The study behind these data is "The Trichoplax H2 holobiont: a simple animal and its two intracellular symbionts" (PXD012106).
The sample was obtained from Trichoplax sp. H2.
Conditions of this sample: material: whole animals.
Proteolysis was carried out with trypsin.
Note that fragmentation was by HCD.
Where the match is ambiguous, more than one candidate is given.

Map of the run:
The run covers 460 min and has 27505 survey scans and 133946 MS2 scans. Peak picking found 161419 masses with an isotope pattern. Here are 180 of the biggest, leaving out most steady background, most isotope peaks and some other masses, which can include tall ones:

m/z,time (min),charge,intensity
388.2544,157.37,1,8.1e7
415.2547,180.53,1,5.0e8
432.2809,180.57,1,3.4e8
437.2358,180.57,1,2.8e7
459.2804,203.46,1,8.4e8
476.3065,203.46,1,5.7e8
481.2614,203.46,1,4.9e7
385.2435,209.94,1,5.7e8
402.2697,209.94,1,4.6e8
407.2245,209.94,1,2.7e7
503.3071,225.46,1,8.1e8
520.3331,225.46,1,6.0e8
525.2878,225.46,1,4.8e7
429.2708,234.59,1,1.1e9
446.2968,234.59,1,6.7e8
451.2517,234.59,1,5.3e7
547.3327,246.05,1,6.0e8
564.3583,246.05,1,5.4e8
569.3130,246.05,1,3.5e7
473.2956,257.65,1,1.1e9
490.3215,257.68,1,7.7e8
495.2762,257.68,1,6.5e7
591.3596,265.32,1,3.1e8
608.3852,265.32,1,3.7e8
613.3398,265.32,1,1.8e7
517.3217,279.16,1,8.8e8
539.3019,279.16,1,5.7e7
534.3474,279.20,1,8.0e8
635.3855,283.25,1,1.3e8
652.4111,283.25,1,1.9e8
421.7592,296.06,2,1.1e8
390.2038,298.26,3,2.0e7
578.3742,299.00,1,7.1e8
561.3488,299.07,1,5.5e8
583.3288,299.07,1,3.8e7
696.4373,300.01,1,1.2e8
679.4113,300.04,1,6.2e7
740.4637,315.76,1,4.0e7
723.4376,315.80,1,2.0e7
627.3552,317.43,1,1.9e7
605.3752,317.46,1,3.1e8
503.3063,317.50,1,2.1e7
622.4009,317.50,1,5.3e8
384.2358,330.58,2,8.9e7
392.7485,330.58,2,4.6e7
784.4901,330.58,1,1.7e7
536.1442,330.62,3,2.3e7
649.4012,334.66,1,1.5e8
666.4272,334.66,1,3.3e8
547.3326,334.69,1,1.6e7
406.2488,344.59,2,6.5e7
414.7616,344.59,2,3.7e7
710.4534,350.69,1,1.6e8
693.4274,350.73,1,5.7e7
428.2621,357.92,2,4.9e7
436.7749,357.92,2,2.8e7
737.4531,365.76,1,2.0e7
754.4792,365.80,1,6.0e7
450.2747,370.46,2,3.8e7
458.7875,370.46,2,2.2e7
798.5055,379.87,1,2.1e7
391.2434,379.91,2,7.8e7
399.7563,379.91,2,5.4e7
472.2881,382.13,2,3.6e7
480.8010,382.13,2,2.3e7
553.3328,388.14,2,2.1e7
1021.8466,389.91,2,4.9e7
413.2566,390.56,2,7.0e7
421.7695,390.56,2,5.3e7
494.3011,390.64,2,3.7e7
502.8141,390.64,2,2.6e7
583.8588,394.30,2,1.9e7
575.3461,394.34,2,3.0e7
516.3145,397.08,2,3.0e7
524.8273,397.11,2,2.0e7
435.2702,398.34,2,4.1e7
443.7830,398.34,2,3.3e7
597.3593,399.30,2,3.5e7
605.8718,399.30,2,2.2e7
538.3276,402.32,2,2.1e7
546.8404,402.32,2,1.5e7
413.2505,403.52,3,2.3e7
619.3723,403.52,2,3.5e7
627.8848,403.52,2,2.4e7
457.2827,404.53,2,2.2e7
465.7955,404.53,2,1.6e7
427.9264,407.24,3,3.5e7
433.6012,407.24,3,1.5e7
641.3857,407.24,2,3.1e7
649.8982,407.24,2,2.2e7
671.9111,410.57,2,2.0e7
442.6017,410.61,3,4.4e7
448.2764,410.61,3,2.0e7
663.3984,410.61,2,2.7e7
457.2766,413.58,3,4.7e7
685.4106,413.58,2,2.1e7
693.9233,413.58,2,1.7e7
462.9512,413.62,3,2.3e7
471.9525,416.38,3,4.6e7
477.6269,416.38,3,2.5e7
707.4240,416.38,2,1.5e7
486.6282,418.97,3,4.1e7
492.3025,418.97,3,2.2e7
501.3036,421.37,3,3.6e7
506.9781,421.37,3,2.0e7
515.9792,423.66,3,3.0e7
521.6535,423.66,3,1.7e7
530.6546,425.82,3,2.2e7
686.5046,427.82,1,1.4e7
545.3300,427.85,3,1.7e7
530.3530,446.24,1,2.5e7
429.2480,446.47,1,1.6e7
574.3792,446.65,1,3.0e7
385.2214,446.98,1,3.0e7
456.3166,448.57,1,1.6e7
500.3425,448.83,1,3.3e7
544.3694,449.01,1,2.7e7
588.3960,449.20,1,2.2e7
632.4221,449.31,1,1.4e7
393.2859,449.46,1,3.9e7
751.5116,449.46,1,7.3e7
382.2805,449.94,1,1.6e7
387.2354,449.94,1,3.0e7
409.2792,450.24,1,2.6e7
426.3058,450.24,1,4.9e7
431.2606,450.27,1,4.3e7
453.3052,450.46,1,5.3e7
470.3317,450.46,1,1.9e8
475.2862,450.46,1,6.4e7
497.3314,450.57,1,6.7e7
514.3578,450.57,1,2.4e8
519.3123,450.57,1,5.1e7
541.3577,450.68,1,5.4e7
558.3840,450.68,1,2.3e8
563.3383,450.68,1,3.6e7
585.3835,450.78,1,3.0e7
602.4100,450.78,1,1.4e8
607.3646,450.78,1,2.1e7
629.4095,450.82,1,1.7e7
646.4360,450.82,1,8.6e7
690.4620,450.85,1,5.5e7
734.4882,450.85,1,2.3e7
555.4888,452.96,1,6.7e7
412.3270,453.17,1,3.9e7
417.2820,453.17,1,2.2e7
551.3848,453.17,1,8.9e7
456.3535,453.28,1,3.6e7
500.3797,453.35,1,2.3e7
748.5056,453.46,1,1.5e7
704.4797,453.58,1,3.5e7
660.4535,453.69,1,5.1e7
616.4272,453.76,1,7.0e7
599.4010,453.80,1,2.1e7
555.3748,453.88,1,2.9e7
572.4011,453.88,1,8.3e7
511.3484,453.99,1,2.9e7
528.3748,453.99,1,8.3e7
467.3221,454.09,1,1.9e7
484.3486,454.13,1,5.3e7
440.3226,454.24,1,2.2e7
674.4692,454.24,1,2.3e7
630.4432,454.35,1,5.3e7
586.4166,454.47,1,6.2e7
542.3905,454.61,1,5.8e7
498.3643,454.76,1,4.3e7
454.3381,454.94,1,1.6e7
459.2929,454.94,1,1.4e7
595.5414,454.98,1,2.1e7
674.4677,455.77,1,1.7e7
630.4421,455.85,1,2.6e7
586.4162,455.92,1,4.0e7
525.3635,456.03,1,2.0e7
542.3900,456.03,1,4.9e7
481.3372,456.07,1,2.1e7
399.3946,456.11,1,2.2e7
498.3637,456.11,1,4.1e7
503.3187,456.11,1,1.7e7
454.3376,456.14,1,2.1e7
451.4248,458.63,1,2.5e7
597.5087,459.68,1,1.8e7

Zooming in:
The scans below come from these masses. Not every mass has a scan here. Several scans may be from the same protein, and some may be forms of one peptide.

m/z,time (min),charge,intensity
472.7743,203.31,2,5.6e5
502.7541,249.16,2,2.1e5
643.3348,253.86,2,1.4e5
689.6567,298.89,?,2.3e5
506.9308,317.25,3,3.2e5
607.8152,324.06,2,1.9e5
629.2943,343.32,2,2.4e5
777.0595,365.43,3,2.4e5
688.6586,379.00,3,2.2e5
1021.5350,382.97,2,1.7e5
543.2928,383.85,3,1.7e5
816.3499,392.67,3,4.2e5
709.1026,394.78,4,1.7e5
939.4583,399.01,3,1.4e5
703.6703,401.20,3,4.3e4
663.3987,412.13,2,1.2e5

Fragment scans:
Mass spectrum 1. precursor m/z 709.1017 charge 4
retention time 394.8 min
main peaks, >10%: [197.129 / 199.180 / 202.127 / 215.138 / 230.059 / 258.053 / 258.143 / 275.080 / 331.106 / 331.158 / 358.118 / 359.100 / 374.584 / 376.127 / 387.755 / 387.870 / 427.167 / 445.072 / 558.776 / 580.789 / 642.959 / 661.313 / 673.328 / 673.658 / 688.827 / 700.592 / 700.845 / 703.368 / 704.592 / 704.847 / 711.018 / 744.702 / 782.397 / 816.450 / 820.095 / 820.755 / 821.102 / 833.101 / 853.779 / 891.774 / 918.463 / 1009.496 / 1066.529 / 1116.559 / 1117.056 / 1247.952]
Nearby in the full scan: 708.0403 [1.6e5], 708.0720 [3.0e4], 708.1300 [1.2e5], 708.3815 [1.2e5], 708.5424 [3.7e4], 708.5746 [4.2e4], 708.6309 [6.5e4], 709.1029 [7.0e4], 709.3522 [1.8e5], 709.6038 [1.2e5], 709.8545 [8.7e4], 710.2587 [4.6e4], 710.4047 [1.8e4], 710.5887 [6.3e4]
Ranked matches: {"C[Carbamidomethyl]NTLITLIERENSELEEKEQQEK": "firm, 99%"}
Fragment ions: 197.129: internal TL-H2O | 215.138: internal TL | 258.053: b2-NH3 | 258.143: y2-H2O | 275.080: b2 | 331.158: y5++ | 358.118: b3-H2O | 359.100: b3-NH3 | 376.127: b3 | 580.789: y9++ | 661.313: y5 | 673.328: y16+++ | 673.658: y16+++ iso1 | 688.827: y11++ | 704.592: p-H2O++++ | 704.847: p-NH3++++ | 711.018: y17+++ | 744.702: y18+++ | 782.397: y19+++ | 820.095: y20+++ | 853.779: y21+++ | 891.774: y22+++ | 918.463: y7 | 1009.496: y16++ | 1116.559: y18++ | 1117.056: y18++ iso1

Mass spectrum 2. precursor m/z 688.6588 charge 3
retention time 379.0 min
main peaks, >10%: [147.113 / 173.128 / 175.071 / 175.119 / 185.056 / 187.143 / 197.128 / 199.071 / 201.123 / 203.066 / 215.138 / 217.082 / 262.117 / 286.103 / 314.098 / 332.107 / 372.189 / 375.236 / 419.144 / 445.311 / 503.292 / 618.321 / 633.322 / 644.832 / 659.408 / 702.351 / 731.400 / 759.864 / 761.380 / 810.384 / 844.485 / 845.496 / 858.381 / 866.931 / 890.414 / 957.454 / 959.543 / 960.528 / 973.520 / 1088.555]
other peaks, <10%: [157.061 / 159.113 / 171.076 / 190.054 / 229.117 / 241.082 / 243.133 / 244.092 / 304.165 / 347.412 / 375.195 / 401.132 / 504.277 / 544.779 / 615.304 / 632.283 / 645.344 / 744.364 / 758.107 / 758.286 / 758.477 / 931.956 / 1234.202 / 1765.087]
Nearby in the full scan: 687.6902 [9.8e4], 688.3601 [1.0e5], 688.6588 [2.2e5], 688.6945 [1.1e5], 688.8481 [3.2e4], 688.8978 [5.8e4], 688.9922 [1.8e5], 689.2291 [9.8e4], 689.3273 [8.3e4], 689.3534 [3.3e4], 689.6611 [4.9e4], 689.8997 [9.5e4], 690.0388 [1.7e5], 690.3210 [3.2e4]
Ranked matches: {"DSEITDDSIDEILDKAER": "firm, 99%"}
Fragment ions: 173.128: internal SI-CO | 175.071: a2 | 175.119: y1 | 185.056: b2-H2O | 187.143: internal IT-CO | 197.128: internal IT-H2O | 199.071: internal SE-H2O | 201.123: internal SI | 203.066: b2 | 215.138: internal IT | 217.082: internal SE | 229.117: internal ID | 243.133: internal EI | 304.165: y2 | 314.098: b3-H2O | 332.107: b3 | 375.195: y3 | 503.292: y4 | 544.779: y9++ | 618.321: y5 | 644.832: y11++ | 702.351: y12++ | 731.400: y6 | 758.286: b7-H2O | 759.864: y13++ | 810.384: y14++ | 844.485: y7 | 866.931: y15++ | 973.520: y8 | 1088.555: y9

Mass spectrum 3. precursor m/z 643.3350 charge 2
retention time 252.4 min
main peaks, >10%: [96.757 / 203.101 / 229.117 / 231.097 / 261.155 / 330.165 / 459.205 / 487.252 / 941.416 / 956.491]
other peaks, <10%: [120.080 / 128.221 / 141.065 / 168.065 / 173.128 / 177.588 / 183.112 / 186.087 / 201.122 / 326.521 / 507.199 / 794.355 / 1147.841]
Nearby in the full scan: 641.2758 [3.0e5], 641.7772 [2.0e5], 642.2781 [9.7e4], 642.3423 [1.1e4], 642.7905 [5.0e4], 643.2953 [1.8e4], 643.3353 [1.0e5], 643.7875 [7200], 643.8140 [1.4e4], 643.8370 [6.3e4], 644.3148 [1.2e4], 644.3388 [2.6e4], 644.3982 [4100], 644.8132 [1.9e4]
Ranked matches: {"TEVEVIQPENK": "firm, 99%"}
Fragment ions: 201.122: internal EV-CO | 203.101: a2 | 229.117: internal EV | 231.097: b2 | 261.155: y2 | 330.165: b3 | 459.205: b4 | 487.252: y4 | 956.491: y8

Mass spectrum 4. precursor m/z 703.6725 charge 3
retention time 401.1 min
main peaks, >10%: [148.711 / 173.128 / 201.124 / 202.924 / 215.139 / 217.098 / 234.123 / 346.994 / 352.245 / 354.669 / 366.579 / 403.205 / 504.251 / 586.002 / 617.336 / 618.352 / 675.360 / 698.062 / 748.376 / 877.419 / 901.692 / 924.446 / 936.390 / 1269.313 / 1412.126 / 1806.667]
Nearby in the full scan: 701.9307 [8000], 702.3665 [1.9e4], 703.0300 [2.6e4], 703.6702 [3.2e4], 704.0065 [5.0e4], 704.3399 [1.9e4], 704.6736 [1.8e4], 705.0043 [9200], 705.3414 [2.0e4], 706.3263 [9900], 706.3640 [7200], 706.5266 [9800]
Ranked matches: {"NFSQRIDELEEMLTNNR": "good, 90%"}
Fragment ions: 215.139: internal LT | 234.123: a2 | 403.205: y3 | 504.251: y4 | 617.336: y5 | 748.376: y6 | 877.419: y7 | 924.446: y15++

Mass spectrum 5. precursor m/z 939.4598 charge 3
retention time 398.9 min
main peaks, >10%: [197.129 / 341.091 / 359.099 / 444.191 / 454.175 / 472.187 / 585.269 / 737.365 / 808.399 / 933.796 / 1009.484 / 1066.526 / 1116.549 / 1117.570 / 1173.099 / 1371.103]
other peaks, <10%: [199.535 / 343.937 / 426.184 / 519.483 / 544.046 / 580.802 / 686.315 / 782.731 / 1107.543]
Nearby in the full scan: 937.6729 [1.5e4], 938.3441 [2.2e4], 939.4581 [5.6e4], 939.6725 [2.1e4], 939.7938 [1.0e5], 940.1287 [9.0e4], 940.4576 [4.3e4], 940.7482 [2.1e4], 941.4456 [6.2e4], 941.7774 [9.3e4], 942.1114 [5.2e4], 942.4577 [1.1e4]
Ranked matches: {"C[Carbamidomethyl]N[Ammonia-loss]TLITLIERENSELEEKEQQEK": "tentative, 40%", "another sequence or form": "tentative, 60%"}
Fragment ions: 341.091: b3-H2O | 359.099: b3 | 444.191: a4 | 454.175: b4-H2O | 472.187: b4 | 580.802: y9++ | 585.269: b5 | 686.315: b6 | 933.796: p-NH3+++ | 1009.484: y16++ | 1107.543: y18-H2O++ | 1116.549: y18++ | 1173.099: y19++

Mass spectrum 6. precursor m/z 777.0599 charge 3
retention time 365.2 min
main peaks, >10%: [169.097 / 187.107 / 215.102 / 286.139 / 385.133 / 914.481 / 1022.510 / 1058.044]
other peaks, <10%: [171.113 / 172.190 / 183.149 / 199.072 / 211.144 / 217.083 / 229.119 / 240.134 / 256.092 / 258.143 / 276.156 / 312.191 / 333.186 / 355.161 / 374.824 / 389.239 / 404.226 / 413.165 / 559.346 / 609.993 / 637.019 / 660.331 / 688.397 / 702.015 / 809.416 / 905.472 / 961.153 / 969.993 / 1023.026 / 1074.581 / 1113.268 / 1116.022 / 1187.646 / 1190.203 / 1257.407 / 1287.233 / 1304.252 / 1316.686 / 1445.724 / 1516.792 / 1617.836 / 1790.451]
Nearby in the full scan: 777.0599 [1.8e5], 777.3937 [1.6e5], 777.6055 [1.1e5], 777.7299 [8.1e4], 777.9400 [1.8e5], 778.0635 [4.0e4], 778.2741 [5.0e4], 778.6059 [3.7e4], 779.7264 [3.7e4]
Ranked matches: {"VDASEPLTAEELEEKEGLLEK": "firm, 99%"}
Fragment ions: 171.113: internal GL | 183.149: internal PL-CO | 187.107: a2 | 199.072: internal SE-H2O | 211.144: internal PL | 215.102: b2 | 217.083: internal SE | 258.143: a3 | 276.156: y2 | 286.139: b3 | 312.191: internal PLT | 355.161: b4-H2O | 389.239: y3 | 559.346: y5 | 688.397: y6 | 809.416: y14++ | 905.472: y16-H2O++ | 914.481: y16++ | 969.993: y17-H2O++ | 1022.510: y18++ | 1058.044: y19++ | 1074.581: y9 | 1187.646: y10 | 1316.686: y11 | 1445.724: y12 | 1516.792: y13 | 1617.836: y14

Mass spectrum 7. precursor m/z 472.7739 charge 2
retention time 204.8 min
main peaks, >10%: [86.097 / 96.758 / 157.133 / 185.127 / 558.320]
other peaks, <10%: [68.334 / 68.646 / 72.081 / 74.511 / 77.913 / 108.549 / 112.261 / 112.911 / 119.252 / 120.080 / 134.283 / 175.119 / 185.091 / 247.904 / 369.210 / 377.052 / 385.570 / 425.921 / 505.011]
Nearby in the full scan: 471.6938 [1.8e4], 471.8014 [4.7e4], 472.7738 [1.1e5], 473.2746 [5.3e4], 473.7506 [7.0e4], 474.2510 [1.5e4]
Ranked matches: unknown

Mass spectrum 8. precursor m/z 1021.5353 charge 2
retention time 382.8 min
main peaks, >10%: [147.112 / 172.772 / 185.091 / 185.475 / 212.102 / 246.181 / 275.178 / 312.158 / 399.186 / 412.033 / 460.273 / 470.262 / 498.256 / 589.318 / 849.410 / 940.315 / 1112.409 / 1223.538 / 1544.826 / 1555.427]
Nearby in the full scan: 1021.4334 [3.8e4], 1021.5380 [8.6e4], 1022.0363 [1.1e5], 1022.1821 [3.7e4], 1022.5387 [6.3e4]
Ranked matches: {"SPVDVLNEVDKASVEDVVK": "good, 90%"}
Fragment ions: 147.112: y1 | 185.091: b2 | 246.181: y2 | 399.186: b4 | 460.273: y4 | 470.262: a5 | 498.256: b5 | 589.318: y5 | 849.410: b16++ | 1544.826: y14

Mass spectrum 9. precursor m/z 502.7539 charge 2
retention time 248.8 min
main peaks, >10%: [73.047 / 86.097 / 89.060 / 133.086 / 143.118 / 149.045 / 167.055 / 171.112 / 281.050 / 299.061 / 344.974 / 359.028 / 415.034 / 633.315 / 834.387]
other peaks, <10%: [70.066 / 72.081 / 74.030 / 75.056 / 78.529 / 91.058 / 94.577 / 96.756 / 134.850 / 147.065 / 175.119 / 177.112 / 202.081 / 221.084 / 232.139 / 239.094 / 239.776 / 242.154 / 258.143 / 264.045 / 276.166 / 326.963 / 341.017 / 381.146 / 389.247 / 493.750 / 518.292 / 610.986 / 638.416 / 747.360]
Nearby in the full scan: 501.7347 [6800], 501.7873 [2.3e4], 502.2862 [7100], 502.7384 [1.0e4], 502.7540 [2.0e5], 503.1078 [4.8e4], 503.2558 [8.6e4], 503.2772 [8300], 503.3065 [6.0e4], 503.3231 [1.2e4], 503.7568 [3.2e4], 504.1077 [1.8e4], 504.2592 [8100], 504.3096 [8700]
Ranked matches: {"GISNDELTR": "firm, 99%"}
Fragment ions: 86.097: Imm-L/I | 143.118: a2 | 171.112: b2 | 175.119: y1 | 258.143: b3 | 276.166: y2 | 389.247: y3 | 493.750: p-H2O++ | 518.292: y4 | 633.315: y5 | 747.360: y6 | 834.387: y7

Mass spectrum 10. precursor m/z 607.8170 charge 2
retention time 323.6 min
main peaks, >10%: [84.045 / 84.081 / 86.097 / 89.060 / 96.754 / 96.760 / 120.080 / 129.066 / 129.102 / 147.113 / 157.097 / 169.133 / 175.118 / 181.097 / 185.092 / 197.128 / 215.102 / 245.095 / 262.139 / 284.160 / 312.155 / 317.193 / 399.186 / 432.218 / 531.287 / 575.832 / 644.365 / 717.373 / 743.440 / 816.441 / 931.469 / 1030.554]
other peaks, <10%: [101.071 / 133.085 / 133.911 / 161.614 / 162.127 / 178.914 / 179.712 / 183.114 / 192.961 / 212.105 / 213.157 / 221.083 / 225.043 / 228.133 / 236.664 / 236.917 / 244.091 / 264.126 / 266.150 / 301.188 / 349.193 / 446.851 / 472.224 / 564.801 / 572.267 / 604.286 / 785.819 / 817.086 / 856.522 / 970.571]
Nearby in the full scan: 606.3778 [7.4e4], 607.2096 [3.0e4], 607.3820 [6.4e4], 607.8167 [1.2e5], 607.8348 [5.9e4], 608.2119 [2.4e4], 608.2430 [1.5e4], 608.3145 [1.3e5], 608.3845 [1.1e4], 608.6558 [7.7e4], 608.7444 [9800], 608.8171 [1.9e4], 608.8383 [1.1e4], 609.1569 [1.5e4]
Against scan 8, this peptide measures about 827.44 Da lighter. Shared peaks include that scan's b2, b4 and y1. Shifted by that mass: that scan's y14 to 717.373 (y6 here).
Ranked matches: {"SPVDVLNEVDK": "firm, 99%"}
Fragment ions: 84.045: Imm-E-H2O | 84.081: Imm-K-NH3 | 86.097: Imm-L/I | 129.102: y1-H2O | 147.113: y1 | 157.097: a2 | 185.092: b2 | 262.139: y2 | 266.150: b3-H2O | 284.160: b3 | 312.155: internal PVD | 399.186: b4 | 604.286: y5 | 717.373: y6 | 816.441: y7 | 931.469: y8 | 1030.554: y9

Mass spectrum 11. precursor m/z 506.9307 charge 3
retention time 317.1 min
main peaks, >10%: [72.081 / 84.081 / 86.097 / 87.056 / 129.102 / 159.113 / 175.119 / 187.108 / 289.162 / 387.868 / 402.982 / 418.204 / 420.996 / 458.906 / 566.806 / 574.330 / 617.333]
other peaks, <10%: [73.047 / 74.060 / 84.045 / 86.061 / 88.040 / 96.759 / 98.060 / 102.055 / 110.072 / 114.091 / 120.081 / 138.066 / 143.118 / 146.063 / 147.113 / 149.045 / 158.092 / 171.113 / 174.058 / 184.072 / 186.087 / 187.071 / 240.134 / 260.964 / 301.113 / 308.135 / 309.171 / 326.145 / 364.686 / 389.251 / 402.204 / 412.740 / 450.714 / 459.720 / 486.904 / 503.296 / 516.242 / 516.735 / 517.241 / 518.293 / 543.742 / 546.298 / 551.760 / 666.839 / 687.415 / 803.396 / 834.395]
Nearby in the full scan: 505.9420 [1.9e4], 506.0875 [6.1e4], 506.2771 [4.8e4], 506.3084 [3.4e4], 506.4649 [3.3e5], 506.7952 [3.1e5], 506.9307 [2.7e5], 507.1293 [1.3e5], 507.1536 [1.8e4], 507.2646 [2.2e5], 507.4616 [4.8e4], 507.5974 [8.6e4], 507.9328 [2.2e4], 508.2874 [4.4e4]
Compared with scan 9, the neutral mass is about 514.28 Da heavier. The peaks in common include that scan's y1, y3, y4 and y7.
Ranked matches: {"SVAEKGISNDELTR": "fair, 70%", "another sequence or form": "speculative, 30%"}
Fragment ions: 72.081: Imm-V | 74.060: Imm-T | 84.045: Imm-E-H2O | 84.081: Imm-K-NH3 | 86.097: Imm-L/I | 87.056: Imm-N | 88.040: Imm-D | 102.055: Imm-E | 158.092: y1-NH3 | 159.113: a2 | 175.119: y1 | 187.108: b2 | 240.134: b3-H2O | 389.251: y3 | 518.293: y4 | 566.806: y10++ | 666.839: y12++ | 834.395: y7

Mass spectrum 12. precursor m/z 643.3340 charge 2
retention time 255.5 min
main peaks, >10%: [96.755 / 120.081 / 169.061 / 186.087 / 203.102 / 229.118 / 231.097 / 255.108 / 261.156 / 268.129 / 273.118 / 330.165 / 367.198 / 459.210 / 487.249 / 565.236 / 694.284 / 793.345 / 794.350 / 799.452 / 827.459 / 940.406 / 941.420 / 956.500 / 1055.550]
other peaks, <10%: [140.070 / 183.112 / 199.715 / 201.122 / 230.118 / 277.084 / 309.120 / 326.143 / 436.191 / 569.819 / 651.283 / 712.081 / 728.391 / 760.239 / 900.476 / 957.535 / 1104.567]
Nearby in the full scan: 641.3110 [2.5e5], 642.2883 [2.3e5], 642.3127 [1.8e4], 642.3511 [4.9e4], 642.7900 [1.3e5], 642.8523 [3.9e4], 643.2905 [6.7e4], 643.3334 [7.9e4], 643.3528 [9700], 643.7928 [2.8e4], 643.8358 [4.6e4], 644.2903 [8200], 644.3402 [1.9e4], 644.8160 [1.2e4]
The same precursor as scan 3, but 3 min later. Shared peaks include that scan's b2, b3, b4, y2, y4 and y8.
Ranked matches: {"TEVEVIQPENK": "firm, 99%"}
Fragment ions: 203.102: a2 | 231.097: b2 | 261.156: y2 | 330.165: b3 | 459.210: b4 | 487.249: y4 | 728.391: y6 | 827.459: y7 | 956.500: y8

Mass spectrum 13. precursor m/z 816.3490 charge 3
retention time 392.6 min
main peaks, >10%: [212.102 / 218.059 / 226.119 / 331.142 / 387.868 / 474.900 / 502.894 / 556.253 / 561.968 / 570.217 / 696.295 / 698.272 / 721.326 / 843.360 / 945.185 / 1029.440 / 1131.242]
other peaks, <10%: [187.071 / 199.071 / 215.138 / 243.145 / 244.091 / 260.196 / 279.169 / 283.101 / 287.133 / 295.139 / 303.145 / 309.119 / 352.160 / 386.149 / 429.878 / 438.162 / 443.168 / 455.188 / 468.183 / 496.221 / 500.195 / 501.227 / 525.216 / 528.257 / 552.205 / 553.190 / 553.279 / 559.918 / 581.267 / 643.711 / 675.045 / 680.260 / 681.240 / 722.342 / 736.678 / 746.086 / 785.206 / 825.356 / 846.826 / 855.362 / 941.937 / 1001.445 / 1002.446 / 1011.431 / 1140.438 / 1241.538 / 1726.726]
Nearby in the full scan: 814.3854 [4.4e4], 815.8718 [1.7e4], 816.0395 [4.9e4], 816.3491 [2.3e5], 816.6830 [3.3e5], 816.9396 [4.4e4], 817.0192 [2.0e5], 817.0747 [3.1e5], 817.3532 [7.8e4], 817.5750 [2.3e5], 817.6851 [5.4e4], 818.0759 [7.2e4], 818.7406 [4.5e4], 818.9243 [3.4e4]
Ranked matches: unknown

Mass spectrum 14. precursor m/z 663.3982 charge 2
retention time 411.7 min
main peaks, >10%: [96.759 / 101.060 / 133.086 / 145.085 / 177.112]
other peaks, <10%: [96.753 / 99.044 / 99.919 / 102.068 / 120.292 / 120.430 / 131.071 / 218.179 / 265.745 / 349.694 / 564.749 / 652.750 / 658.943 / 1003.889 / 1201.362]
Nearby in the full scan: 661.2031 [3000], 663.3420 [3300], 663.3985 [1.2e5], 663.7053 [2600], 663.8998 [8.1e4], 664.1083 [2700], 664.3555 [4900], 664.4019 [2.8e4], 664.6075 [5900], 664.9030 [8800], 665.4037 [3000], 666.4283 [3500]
Ranked matches: unassigned

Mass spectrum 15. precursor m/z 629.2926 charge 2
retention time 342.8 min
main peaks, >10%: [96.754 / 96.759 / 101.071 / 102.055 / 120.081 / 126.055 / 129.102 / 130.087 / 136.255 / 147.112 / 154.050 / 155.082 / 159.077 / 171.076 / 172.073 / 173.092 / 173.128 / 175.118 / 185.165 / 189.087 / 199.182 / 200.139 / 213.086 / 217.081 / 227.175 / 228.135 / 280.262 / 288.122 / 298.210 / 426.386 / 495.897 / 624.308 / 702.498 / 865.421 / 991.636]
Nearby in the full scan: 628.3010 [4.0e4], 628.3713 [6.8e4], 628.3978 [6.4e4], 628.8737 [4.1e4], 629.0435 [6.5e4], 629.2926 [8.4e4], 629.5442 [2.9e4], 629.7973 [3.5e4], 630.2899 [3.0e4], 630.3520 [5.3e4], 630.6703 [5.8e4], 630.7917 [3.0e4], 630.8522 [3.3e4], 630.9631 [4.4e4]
Ranked matches: none found

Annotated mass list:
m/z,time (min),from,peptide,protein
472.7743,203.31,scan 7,no label,-
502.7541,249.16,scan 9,GISNDELTR,Peptidase M16 N-terminal domain-containing protein (B3RPU3)
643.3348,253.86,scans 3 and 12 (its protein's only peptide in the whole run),TEVEVIQPENK,Glycogen [starch] synthase (B3RJN2) (rests on one peptide)
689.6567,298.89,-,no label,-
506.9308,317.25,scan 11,SVAEKGISNDELTR (uncertain),"Peptidase M16 N-terminal domain-containing protein (B3RPU3), if the peptide is right"
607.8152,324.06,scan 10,SPVDVLNEVDK,Peptidase M16 N-terminal domain-containing protein (B3RPU3)
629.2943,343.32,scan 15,no label,-
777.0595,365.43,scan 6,VDASEPLTAEELEEKEGLLEK,SWI/SNF-related matrix-associated actin-dependent regulator of chromatin subfamily A member 5 (B3S9N7)
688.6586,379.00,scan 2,DSEITDDSIDEILDKAER,SWI/SNF-related matrix-associated actin-dependent regulator of chromatin subfamily A member 5 (B3S9N7)
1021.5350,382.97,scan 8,SPVDVLNEVDKASVEDVVK,Peptidase M16 N-terminal domain-containing protein (B3RPU3)
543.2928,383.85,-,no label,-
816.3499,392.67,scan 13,no label,-
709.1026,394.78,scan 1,C[Carbamidomethyl]NTLITLIERENSELEEKEQQEK,SWI/SNF-related matrix-associated actin-dependent regulator of chromatin subfamily A member 5 (B3S9N7)
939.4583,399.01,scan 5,C[Carbamidomethyl]N[Ammonia-loss]TLITLIERENSELEEKEQQEK (only a guess),"SWI/SNF-related matrix-associated actin-dependent regulator of chromatin subfamily A member 5 (B3S9N7), if the peptide is right"
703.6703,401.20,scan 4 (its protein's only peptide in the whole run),NFSQRIDELEEMLTNNR,Complex I-49kD (B3RIW6) (rests on one peptide)
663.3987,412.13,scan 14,no label,-

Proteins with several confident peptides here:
- Scans 1, 2 and 6: 3 peptides of SWI/SNF-related matrix-associated actin-dependent regulator of chromatin subfamily A member 5 (TRIADDRAFT_60972, B3S9N7, Trichoplax adhaerens). These scans cover residues 609-626, 766-786 and 947-969 of its 1002 residues. Scan 5 may belong here too.
- Scans 8, 9 and 10: 3 peptides of Peptidase M16 N-terminal domain-containing protein (TRIADDRAFT_53663, B3RPU3, Trichoplax adhaerens). These scans cover residues 470-478 and 513-531 of its 555 residues. Scan 11 may belong here too.